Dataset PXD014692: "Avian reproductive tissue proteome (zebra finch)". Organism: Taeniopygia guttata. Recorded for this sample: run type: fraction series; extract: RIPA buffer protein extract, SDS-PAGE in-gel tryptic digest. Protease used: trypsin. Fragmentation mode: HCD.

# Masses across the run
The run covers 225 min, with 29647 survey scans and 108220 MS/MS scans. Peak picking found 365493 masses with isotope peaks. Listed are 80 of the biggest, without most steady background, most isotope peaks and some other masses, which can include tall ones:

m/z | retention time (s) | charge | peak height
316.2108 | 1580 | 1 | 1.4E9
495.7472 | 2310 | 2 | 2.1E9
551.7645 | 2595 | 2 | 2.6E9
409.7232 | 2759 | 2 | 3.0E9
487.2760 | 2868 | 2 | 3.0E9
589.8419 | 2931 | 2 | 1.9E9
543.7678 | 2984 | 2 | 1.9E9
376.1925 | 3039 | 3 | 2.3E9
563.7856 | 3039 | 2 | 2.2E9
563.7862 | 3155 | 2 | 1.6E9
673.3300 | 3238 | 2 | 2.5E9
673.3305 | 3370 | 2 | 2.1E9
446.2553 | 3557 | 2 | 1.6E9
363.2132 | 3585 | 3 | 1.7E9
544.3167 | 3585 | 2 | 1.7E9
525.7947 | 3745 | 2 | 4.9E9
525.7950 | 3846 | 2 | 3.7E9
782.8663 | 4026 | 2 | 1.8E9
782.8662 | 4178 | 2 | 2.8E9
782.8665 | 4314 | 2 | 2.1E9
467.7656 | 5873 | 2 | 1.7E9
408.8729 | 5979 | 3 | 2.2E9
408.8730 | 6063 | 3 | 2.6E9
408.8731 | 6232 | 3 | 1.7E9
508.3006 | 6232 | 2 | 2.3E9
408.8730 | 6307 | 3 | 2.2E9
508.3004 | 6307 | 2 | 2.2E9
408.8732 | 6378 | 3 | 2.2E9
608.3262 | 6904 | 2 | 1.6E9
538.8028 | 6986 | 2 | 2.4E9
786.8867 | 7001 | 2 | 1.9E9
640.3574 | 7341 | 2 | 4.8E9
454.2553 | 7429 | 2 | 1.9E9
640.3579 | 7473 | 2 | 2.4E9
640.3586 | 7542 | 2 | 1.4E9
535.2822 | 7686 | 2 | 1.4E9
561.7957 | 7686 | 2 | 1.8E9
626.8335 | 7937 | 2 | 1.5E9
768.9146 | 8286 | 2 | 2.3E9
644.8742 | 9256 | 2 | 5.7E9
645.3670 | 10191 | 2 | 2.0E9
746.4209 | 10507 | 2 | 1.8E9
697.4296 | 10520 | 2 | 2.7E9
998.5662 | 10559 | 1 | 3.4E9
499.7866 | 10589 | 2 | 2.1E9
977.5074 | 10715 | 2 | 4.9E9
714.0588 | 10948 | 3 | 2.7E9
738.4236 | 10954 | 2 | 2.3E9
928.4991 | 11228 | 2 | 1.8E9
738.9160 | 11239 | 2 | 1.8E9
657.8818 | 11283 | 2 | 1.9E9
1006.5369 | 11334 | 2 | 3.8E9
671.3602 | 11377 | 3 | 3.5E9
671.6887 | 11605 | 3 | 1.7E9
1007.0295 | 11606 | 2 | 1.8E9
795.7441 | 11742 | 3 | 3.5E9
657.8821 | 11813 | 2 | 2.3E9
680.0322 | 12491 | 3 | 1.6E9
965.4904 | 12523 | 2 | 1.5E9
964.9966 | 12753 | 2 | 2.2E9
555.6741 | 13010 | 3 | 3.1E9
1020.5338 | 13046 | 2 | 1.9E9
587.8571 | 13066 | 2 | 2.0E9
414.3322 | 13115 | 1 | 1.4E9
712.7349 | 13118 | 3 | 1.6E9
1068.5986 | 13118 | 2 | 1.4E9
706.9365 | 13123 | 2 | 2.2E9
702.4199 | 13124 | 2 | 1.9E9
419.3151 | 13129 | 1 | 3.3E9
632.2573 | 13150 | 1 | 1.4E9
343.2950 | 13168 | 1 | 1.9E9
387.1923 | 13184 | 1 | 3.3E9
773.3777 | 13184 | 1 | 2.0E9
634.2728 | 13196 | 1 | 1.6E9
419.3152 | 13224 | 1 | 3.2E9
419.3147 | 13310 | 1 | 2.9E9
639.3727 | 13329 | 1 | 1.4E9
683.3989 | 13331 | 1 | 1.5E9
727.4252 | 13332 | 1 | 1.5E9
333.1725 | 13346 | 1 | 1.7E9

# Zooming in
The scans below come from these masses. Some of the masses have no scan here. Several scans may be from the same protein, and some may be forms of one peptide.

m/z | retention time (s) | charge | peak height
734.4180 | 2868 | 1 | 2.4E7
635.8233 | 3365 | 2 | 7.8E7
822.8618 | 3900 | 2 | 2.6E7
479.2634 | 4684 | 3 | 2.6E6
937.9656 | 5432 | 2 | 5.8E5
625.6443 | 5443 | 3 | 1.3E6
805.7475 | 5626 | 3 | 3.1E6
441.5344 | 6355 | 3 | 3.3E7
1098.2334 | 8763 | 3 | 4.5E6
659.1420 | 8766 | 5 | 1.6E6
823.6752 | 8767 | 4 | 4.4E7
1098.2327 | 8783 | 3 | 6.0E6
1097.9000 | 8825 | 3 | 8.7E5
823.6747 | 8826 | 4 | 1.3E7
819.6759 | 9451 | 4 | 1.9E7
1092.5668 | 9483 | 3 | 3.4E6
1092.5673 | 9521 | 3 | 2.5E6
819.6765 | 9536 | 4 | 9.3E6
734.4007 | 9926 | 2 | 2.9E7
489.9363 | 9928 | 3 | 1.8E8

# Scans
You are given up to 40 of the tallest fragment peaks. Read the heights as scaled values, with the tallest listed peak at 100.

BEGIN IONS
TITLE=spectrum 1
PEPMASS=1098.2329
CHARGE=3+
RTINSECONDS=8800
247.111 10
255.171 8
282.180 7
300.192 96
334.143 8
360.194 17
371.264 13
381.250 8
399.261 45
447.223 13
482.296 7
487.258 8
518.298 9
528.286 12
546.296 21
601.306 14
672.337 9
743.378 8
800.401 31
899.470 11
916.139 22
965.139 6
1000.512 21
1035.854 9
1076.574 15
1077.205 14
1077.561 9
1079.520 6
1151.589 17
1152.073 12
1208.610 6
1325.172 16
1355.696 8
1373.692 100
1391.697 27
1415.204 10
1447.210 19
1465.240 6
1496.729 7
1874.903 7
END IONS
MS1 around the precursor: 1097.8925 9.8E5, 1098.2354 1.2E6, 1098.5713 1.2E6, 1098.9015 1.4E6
Interpreted peaks: 1373.692 = y28²⁺; 300.192 = b3; 399.261 = b4; 800.401 = y10; 1391.697 = y15; 546.296 = b5; 1000.512 = y12; 1447.210 = y29²⁺; 360.194 = internal LVM(ox); 1151.589 = y24²⁺; 1325.172 = y27²⁺; 601.306 = y7; 371.264 = a4; 528.286 = b5-H2O; 899.470 = y11; 247.111 = internal VM(ox); 518.298 = a5; 672.337 = y8; 381.250 = b4-H2O; 487.258 = y5; 743.378 = y9; 482.296 = b5-CH4SO; 1874.903 = y20; 1496.729 = y30²⁺; 282.180 = b3-H2O
Rank 1: SVLVM(ox)PPHIAAERPLTGDYEVTVGAAGGPGASR via the M+1 peak - 0.90
From: NAD(P)-binding domain-containing protein (A0A674H3V4)

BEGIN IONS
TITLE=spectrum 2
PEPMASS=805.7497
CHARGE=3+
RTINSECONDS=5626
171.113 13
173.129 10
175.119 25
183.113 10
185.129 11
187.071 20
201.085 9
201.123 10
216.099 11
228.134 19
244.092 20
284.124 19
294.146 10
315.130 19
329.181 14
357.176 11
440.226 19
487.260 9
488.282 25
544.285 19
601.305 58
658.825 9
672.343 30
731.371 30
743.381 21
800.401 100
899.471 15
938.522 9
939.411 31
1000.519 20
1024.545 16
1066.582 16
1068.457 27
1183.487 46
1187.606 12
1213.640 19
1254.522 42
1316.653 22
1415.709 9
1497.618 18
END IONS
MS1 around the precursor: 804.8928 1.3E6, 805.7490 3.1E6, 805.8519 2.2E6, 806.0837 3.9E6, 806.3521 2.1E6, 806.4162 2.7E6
Interpreted peaks: 800.401 = y10; 601.305 = y7; 672.343 = y8; 175.119 = y1; 1316.653 = b12; 743.381 = y9; 1000.519 = y12; 544.285 = y6; 228.134 = internal VGA; 1024.545 = b10; 899.471 = y11; 329.181 = internal TVGA; 1187.606 = b11; 185.129 = b2; 216.099 = internal GAS; 183.113 = internal VT-H2O; 201.123 = internal VT; 173.129 = internal VT-CO; 658.825 = b12²⁺; 487.260 = y5; 1415.709 = b13
Rank 1: IAAERPLTGDYEVTVGAAGGPGASR - 0.99
From: NAD(P)-binding domain-containing protein (A0A674H3V4)

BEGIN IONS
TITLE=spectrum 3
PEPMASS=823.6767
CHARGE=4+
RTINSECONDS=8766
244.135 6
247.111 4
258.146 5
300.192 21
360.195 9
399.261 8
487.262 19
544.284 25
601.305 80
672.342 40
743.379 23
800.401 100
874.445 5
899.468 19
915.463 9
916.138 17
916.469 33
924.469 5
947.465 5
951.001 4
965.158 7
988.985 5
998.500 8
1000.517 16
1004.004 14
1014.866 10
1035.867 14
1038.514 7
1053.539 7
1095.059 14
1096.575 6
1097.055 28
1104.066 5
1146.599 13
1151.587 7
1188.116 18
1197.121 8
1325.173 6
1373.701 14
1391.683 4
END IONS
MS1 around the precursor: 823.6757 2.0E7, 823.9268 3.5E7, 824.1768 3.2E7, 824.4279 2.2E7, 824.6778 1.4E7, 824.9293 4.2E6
Relative to scan 2, this peptide measures about 876.45 Da heavier. Recurring here: scan 2's y5, y6, y7, y8, y9, y10, y11 and y12. Shifted by that mass, divided by the ion's charge: scan 2's b12²⁺ to 1097.055 (b20²⁺ here).
Interpreted peaks: 800.401 = y10; 601.305 = y7; 672.342 = y8; 916.469 = y28³⁺ isotope; 1097.055 = b20²⁺; 544.284 = y6; 743.379 = y9; 300.192 = b3; 899.468 = y11; 487.262 = y5; 1188.116 = b22-H2O²⁺; 916.138 = y28³⁺; 1000.517 = y12; 1373.701 = y28²⁺; 1035.867 = y31³⁺; 1146.599 = b21²⁺; 360.195 = internal LVM(ox); 1197.121 = b22²⁺; 399.261 = b4; 1325.173 = y27²⁺; 244.135 = y5²⁺; 258.146 = internal TVG; 1391.683 = y15; 247.111 = internal VM(ox); 951.001 = b18²⁺
Rank 1: SVLVM(ox)PPHIAAERPLTGDYEVTVGAAGGPGASR - 0.99
From: NAD(P)-binding domain-containing protein (A0A674H3V4)

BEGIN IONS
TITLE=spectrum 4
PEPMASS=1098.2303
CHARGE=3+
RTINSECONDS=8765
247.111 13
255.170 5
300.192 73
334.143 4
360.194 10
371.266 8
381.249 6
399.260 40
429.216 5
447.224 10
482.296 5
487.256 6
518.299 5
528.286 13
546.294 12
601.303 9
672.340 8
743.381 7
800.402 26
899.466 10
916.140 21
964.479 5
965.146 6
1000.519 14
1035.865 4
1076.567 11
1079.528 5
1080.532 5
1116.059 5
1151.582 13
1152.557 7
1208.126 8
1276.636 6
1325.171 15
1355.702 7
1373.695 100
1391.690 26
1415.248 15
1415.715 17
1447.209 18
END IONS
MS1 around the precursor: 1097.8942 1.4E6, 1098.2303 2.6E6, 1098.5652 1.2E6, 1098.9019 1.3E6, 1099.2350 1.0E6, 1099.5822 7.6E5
Interpreted peaks: 1373.695 = y28²⁺; 300.192 = b3; 399.260 = b4; 800.402 = y10; 1391.690 = y15; 1447.209 = y29²⁺; 1325.171 = y27²⁺; 1000.519 = y12; 247.111 = internal VM(ox); 528.286 = b5-H2O; 1151.582 = y24²⁺; 546.294 = b5; 1076.567 = prec-CH4SO³⁺; 360.194 = internal LVM(ox); 899.466 = y11; 601.303 = y7; 672.340 = y8; 371.266 = a4; 1208.126 = y25²⁺; 743.381 = y9; 487.256 = y5; 381.249 = b4-H2O; 1276.636 = y26²⁺; 482.296 = b5-CH4SO; 1080.532 = y22²⁺; 518.299 = a5; 1116.059 = y23²⁺; 1035.865 = y31³⁺
Rank 1: SVLVM(ox)PPHIAAERPLTGDYEVTVGAAGGPGASR via the M+1 peak - 0.99
From: NAD(P)-binding domain-containing protein (A0A674H3V4)

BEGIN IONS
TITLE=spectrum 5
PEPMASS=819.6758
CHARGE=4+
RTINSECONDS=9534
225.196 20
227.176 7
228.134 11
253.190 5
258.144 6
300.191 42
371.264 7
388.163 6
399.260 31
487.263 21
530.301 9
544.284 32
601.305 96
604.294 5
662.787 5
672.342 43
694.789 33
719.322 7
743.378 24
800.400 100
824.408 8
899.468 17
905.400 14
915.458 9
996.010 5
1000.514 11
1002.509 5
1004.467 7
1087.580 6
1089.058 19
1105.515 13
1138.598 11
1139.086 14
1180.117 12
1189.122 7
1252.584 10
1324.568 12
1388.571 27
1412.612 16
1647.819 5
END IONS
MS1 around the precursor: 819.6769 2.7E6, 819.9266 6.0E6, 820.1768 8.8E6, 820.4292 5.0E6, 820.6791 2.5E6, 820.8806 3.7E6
Relative to scan 3, this peptide measures about 16.00 Da lighter. Shared peaks include scan 3's y5, y6, y7, y8, y9, y10, y11 and y12. Shifted by that mass, divided by the ion's charge: that scan's b20²⁺ to 1089.058, b21²⁺ to 1138.598, b22²⁺ to 1189.122.
Interpreted peaks: 800.400 = y10; 601.305 = y7; 672.342 = y8; 300.191 = b3; 544.284 = y6; 399.260 = b4; 743.378 = y9; 487.263 = y5; 1089.058 = b20²⁺; 899.468 = y11; 1180.117 = b22-H2O²⁺; 228.134 = internal VGA; 1138.598 = b21²⁺; 1000.514 = y12; 530.301 = b5; 1189.122 = b22²⁺; 371.264 = a4; 258.144 = internal TVG
Rank 1: SVLVMPPHIAAERPLTGDYEVTVGAAGGPGASR - 0.90
From: NAD(P)-binding domain-containing protein (A0A674H3V4)

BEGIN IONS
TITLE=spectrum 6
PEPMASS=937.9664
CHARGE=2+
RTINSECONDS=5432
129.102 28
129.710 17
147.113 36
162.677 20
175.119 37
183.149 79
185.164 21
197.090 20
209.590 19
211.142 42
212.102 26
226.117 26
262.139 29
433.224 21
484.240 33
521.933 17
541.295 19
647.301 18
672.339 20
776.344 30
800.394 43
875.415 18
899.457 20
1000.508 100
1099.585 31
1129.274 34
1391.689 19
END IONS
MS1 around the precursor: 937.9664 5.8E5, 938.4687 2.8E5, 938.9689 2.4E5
Compared with scan 2, the neutral mass is about 540.31 Da lighter. Shared peaks include that scan's y1, y8, y10, y11 and y12. Shifted by that mass: that scan's b10 to 484.240 (b5 here), b11 to 647.301 (b6 here), b12 to 776.344 (b7 here), b13 to 875.415 (b8 here).
Interpreted peaks: 1000.508 = y12; 183.149 = a2; 800.394 = y10; 211.142 = b2; 175.119 = y1; 484.240 = b5; 1099.585 = y13; 776.344 = b7; 226.117 = internal PGA; 212.102 = internal GGP; 672.339 = y8; 899.457 = y11; 1391.689 = y15; 541.295 = y13-H2O²⁺; 647.301 = b6; 875.415 = b8
Rank 1: PLTGDYEVTVGAAGGPGASR - 0.90
From: NAD(P)-binding domain-containing protein (A0A674H3V4)

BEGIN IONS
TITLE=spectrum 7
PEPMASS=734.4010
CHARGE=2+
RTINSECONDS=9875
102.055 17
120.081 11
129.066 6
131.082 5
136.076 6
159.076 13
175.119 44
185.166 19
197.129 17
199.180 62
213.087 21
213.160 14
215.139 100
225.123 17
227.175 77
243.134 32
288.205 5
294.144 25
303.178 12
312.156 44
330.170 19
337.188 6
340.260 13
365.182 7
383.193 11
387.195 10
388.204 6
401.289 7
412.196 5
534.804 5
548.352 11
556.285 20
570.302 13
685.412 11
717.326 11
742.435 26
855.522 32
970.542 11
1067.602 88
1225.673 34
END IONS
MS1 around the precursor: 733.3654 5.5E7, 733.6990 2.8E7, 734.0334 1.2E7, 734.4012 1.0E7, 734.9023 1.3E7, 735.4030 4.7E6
Interpreted peaks: 215.139 = a2; 1067.602 = y9; 227.175 = internal LL; 199.180 = internal LL-CO; 175.119 = y1; 312.156 = b3-H2O; 1225.673 = y11; 855.522 = y7; 243.134 = b2; 742.435 = y6; 213.087 = internal PD; 330.170 = b3; 225.123 = b2-H2O; 102.055 = a1; 159.076 = internal SA; 120.081 = imm. F; 548.352 = y4; 383.193 = b4-H2O; 685.412 = y5; 970.542 = y8; 401.289 = y3; 288.205 = y2; 131.082 = internal SA-CO
Rank 1: EISAPDLGHFLLR - 0.99
From: NAD(P)-binding domain-containing protein (A0A674H3V4)

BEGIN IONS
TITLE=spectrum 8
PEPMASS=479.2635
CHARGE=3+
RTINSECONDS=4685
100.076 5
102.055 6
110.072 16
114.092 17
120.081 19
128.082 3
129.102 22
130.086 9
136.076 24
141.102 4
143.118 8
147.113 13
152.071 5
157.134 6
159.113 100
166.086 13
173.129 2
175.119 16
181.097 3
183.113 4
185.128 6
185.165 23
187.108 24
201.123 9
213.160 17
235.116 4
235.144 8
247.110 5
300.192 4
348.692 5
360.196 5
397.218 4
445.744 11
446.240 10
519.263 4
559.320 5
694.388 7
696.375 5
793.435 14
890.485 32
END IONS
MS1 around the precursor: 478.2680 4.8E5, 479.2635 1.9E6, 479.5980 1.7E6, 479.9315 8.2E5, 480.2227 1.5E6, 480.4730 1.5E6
Against scan 3, this peptide measures about 1855.91 Da lighter. Shared peaks include scan 3's b3. Moved by the same mass, divided by the ion's charge: that scan's y27²⁺ to 397.218 (y7²⁺ here), y28²⁺ to 445.744 (y8²⁺ here).
Interpreted peaks: 159.113 = a2; 890.485 = y8; 187.108 = b2; 185.165 = internal VL-CO; 213.160 = internal VL; 110.072 = imm. H; 175.119 = y1; 793.435 = y7; 445.744 = y8²⁺; 446.240 = y4; 185.128 = internal IA; 157.134 = internal IA-CO; 102.055 = imm. E; 360.196 = internal LVM(ox); 559.320 = y5; 348.692 = y6²⁺; 247.110 = internal VM(ox); 696.375 = y6; 519.263 = y9²⁺; 300.192 = b3; 397.218 = y7²⁺
Rank 1: SVLVM(ox)PPHIAAER - 0.99
From: NAD(P)-binding domain-containing protein (A0A674H3V4)

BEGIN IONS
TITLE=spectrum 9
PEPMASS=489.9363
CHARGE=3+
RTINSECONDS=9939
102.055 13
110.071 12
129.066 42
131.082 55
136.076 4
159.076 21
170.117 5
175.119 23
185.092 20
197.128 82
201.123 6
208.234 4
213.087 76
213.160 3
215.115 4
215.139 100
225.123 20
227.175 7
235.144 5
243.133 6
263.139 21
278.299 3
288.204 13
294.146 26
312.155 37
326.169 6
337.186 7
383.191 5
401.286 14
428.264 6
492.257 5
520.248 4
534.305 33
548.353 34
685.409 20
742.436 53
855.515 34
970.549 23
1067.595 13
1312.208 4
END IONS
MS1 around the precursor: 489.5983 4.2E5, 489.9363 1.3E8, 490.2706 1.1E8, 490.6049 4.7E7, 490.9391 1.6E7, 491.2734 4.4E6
Same neutral mass as scan 7, at another charge. Shared peaks include scan 7's y2, y3, y4, y5, y6, y7, y8 and y9.
Interpreted peaks: 215.139 = a2; 213.087 = internal PD; 131.082 = internal SA-CO; 742.436 = y6; 312.155 = b3-H2O; 855.515 = y7; 548.353 = y4; 534.305 = y9²⁺; 175.119 = y1; 970.549 = y8; 159.076 = internal SA; 225.123 = b2-H2O; 685.409 = y5; 185.092 = internal PD-CO; 401.286 = y3; 288.204 = y2; 1067.595 = y9; 102.055 = a1; 110.071 = imm. H; 227.175 = internal LL; 201.123 = internal IS; 243.133 = b2; 428.264 = y7²⁺; 326.169 = internal PDL; 383.191 = b4-H2O; 520.248 = internal PDLGH
Rank 1: EISAPDLGHFLLR - 0.99
From: NAD(P)-binding domain-containing protein (A0A674H3V4)

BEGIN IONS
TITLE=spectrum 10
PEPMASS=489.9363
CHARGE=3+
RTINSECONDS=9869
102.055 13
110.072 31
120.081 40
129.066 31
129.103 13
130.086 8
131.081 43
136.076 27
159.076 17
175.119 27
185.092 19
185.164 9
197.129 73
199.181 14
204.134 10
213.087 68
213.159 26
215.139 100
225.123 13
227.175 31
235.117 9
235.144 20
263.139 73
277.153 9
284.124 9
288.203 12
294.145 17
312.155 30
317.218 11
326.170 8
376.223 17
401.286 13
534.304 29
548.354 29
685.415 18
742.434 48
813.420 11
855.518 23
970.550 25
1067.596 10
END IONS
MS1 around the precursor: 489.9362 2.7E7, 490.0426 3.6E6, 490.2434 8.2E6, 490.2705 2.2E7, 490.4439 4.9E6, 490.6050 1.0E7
Same precursor as scan 9. Shared peaks include that scan's y3, y4, y5, y6, y7, y8, y9 and y9²⁺.
Interpreted peaks: 215.139 = a2; 213.087 = internal PD; 742.434 = y6; 131.081 = internal SA-CO; 120.081 = imm. F; 110.072 = imm. H; 227.175 = internal LL; 312.155 = b3-H2O; 548.354 = y4; 534.304 = y9²⁺; 175.119 = y1; 970.550 = y8; 855.518 = y7; 185.092 = internal PD-CO; 685.415 = y5; 159.076 = internal SA; 199.181 = internal LL-CO; 401.286 = y3; 102.055 = a1; 225.123 = b2-H2O; 288.203 = y2; 1067.596 = y9; 284.124 = internal APD; 326.170 = internal PDL
Rank 1: EISAPDLGHFLLR - 0.99
From: NAD(P)-binding domain-containing protein (A0A674H3V4)

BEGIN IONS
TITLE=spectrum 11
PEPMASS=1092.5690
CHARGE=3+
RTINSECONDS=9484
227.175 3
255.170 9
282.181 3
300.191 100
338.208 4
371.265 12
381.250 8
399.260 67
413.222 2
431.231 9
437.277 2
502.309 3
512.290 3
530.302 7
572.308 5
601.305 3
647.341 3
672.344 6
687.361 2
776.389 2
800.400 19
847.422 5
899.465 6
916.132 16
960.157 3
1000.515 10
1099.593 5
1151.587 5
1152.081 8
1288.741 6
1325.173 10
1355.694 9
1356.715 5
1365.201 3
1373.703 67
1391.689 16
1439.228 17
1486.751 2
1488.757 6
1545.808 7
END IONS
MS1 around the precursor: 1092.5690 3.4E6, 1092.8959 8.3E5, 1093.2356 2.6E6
Same neutral mass as scan 5, in a different charge state. Shared peaks include scan 5's b3, b4, b5, y7, y8, y10, y11 and y12.
Interpreted peaks: 300.191 = b3; 399.260 = b4; 1373.703 = y28²⁺; 800.400 = y10; 1439.228 = y29²⁺; 1391.689 = y15; 371.265 = a4; 1325.173 = y27²⁺; 1000.515 = y12; 431.231 = b8²⁺; 1152.081 = y24²⁺ isotope; 381.250 = b4-H2O; 530.302 = b5; 899.465 = y11; 672.344 = y8; 1488.757 = y30²⁺; 1099.593 = y13; 1151.587 = y24²⁺; 601.305 = y7; 502.309 = a5; 1365.201 = y28-NH3²⁺; 512.290 = b5-H2O; 282.181 = b3-H2O
Rank 1: SVLVMPPHIAAERPLTGDYEVTVGAAGGPGASR - 0.90
From: NAD(P)-binding domain-containing protein (A0A674H3V4)

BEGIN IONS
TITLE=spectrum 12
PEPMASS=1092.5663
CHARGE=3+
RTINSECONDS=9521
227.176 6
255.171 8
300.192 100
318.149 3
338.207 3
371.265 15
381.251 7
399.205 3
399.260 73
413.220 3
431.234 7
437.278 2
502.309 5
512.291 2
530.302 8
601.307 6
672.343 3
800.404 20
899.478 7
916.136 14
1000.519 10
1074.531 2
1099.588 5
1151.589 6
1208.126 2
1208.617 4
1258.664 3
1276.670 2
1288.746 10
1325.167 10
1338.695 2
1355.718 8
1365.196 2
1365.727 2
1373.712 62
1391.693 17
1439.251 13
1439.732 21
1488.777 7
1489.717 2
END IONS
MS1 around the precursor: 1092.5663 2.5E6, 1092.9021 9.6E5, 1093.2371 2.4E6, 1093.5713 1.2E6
The same neutral mass as scan 5, at another charge and at about the same time. Shared peaks include scan 5's b3, b4, b5, y7, y8, y10, y11 and y12.
Interpreted peaks: 300.192 = b3; 399.260 = b4; 1373.712 = y28²⁺; 800.404 = y10; 1391.693 = y15; 371.265 = a4; 1325.167 = y27²⁺; 1000.519 = y12; 530.302 = b5; 899.478 = y11; 381.251 = b4-H2O; 1488.777 = y30²⁺; 431.234 = b8²⁺; 1151.589 = y24²⁺; 601.307 = y7; 502.309 = a5; 1099.588 = y13; 672.343 = y8; 1258.664 = b24-NH3²⁺; 512.291 = b5-H2O; 1365.196 = y28-NH3²⁺; 1276.670 = y26²⁺; 1208.126 = y25²⁺; 1489.717 = y16-NH3
Rank 1: SVLVMPPHIAAERPLTGDYEVTVGAAGGPGASR - 0.90
From: NAD(P)-binding domain-containing protein (A0A674H3V4)

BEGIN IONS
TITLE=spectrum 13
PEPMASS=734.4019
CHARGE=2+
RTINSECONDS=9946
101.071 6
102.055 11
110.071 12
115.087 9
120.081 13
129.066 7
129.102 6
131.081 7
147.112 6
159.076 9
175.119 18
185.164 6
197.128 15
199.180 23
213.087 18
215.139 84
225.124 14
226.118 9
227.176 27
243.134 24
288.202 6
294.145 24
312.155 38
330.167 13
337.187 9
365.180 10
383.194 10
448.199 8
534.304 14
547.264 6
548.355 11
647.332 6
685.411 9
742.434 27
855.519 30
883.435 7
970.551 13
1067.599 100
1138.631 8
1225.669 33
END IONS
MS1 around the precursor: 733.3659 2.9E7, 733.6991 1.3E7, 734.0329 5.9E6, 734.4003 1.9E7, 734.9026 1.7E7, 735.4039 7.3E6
Same precursor as scan 7. Recurring here: scan 7's y2, y4, y5, y6, y7, y8, y9 and y11.
Interpreted peaks: 1067.599 = y9; 215.139 = a2; 312.155 = b3-H2O; 1225.669 = y11; 855.519 = y7; 742.434 = y6; 227.176 = internal LL; 243.134 = b2; 199.180 = internal LL-CO; 213.087 = internal PD; 175.119 = y1; 534.304 = y9²⁺; 225.124 = b2-H2O; 330.167 = b3; 970.551 = y8; 120.081 = imm. F; 110.071 = imm. H; 102.055 = a1; 548.355 = y4; 383.194 = b4-H2O; 159.076 = internal SA; 685.411 = y5; 1138.631 = y10; 131.081 = internal SA-CO; 288.202 = y2
Rank 1: EISAPDLGHFLLR - 0.99
From: NAD(P)-binding domain-containing protein (A0A674H3V4)

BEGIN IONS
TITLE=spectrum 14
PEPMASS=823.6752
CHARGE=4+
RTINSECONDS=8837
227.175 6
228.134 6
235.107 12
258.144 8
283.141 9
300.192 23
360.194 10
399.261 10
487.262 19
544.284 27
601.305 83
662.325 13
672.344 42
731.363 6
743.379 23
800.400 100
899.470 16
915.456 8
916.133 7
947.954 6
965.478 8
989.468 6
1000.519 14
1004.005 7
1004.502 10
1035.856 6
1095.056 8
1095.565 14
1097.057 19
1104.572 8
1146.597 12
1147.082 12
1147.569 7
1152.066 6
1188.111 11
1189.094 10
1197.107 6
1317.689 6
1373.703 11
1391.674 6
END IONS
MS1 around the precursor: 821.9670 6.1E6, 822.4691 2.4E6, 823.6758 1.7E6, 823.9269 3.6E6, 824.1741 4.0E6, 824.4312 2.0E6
Same precursor as scan 3. The peaks in common include that scan's y8, y9, y10, y11, y12, y28²⁺, y28³⁺ and y31³⁺.
Interpreted peaks: 800.400 = y10; 601.305 = y7; 672.344 = y8; 544.284 = y6; 743.379 = y9; 300.192 = b3; 1097.057 = b20²⁺; 487.262 = y5; 899.470 = y11; 1000.519 = y12; 1146.597 = b21²⁺; 1188.111 = b22-H2O²⁺; 1373.703 = y28²⁺; 399.261 = b4; 360.194 = internal LVM(ox); 283.141 = internal AGGP; 258.144 = internal TVG; 916.133 = y28³⁺; 1035.856 = y31³⁺; 1197.107 = b22²⁺; 228.134 = internal VGA
Rank 1: SVLVM(ox)PPHIAAERPLTGDYEVTVGAAGGPGASR - 0.90
From: NAD(P)-binding domain-containing protein (A0A674H3V4)

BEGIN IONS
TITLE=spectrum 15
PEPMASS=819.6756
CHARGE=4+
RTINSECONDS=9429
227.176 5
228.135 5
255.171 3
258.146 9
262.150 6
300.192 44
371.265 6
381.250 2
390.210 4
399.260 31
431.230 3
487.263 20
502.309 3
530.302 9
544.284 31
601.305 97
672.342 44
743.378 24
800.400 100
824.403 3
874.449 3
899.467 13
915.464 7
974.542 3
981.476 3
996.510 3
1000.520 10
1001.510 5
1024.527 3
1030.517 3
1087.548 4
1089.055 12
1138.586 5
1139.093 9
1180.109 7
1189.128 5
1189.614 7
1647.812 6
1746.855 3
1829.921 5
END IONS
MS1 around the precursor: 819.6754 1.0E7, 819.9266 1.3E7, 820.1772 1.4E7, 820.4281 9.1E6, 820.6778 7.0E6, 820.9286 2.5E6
Same precursor as scan 5, but 2 min earlier. Shared peaks include that scan's y5, y6, y7, y8, y9, y10, y11 and y12.
Interpreted peaks: 800.400 = y10; 601.305 = y7; 672.342 = y8; 300.192 = b3; 544.284 = y6; 399.260 = b4; 743.378 = y9; 487.263 = y5; 899.467 = y11; 1089.055 = b20²⁺; 1000.520 = y12; 1139.093 = b21²⁺ isotope; 258.146 = internal TVG; 530.302 = b5; 1180.109 = b22-H2O²⁺; 371.265 = a4; 262.150 = y2; 1189.128 = b22²⁺; 228.135 = internal VGA; 1138.586 = b21²⁺; 390.210 = y4; 431.230 = b8²⁺; 1024.527 = b19²⁺; 502.309 = a5; 974.542 = b9; 381.250 = b4-H2O
Rank 1: SVLVMPPHIAAERPLTGDYEVTVGAAGGPGASR - 0.99
From: NAD(P)-binding domain-containing protein (A0A674H3V4)

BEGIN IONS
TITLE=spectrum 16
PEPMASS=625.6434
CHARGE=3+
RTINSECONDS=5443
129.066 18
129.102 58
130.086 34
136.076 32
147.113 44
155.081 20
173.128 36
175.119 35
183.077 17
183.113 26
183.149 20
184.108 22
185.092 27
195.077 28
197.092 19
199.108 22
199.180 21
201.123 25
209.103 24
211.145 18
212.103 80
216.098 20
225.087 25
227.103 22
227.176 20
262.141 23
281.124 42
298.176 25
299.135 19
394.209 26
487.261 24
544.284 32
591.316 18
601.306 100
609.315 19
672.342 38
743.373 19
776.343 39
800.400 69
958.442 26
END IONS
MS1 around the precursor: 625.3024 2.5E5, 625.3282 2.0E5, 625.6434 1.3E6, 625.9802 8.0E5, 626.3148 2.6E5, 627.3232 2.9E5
Same neutral mass as scan 6, at another charge and at about the same time. The peaks in common include that scan's b2, b7, y1, y8 and y10.
Interpreted peaks: 601.306 = y7; 212.103 = internal GGP; 800.400 = y10; 776.343 = b7; 672.342 = y8; 175.119 = y1; 136.076 = imm. Y; 544.284 = y6; 958.442 = b9-H2O; 487.261 = y5; 216.098 = internal GAS; 183.149 = a2; 743.373 = y9; 211.145 = b2
Rank 1: PLTGDYEVTVGAAGGPGASR - 0.90
From: NAD(P)-binding domain-containing protein (A0A674H3V4)

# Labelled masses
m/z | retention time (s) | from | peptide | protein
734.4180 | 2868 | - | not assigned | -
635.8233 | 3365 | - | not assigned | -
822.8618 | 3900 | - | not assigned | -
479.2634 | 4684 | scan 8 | SVLVM(ox)PPHIAAER | NAD(P)-binding domain-containing protein (A0A674H3V4)
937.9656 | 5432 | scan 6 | PLTGDYEVTVGAAGGPGASR | NAD(P)-binding domain-containing protein (A0A674H3V4)
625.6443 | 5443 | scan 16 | PLTGDYEVTVGAAGGPGASR | NAD(P)-binding domain-containing protein (A0A674H3V4)
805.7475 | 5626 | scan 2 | IAAERPLTGDYEVTVGAAGGPGASR | NAD(P)-binding domain-containing protein (A0A674H3V4)
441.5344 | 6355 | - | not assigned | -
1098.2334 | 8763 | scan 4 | SVLVM(ox)PPHIAAERPLTGDYEVTVGAAGGPGASR via the M+1 peak | NAD(P)-binding domain-containing protein (A0A674H3V4)
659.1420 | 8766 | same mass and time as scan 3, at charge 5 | SVLVM(ox)PPHIAAERPLTGDYEVTVGAAGGPGASR | NAD(P)-binding domain-containing protein (A0A674H3V4)
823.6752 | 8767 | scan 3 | SVLVM(ox)PPHIAAERPLTGDYEVTVGAAGGPGASR | NAD(P)-binding domain-containing protein (A0A674H3V4)
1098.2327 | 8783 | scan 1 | SVLVM(ox)PPHIAAERPLTGDYEVTVGAAGGPGASR via the M+1 peak | NAD(P)-binding domain-containing protein (A0A674H3V4)
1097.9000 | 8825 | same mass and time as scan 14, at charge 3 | SVLVM(ox)PPHIAAERPLTGDYEVTVGAAGGPGASR | NAD(P)-binding domain-containing protein (A0A674H3V4)
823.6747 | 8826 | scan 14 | SVLVM(ox)PPHIAAERPLTGDYEVTVGAAGGPGASR | NAD(P)-binding domain-containing protein (A0A674H3V4)
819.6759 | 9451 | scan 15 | SVLVMPPHIAAERPLTGDYEVTVGAAGGPGASR | NAD(P)-binding domain-containing protein (A0A674H3V4)
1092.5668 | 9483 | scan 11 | SVLVMPPHIAAERPLTGDYEVTVGAAGGPGASR | NAD(P)-binding domain-containing protein (A0A674H3V4)
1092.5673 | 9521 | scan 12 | SVLVMPPHIAAERPLTGDYEVTVGAAGGPGASR | NAD(P)-binding domain-containing protein (A0A674H3V4)
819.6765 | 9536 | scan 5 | SVLVMPPHIAAERPLTGDYEVTVGAAGGPGASR | NAD(P)-binding domain-containing protein (A0A674H3V4)
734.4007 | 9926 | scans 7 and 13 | EISAPDLGHFLLR | NAD(P)-binding domain-containing protein (A0A674H3V4)
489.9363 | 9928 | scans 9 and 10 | EISAPDLGHFLLR | NAD(P)-binding domain-containing protein (A0A674H3V4)

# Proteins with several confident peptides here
- Scans 1, 2, 3, 4, 5, 6, 7, 8, 9, 10, 11, 12, 13, 14, 15 and 16: 5 peptides of NAD(P)-binding domain-containing protein (A0A674H3V4). These scans cover residues 181-226 of its 244 residues.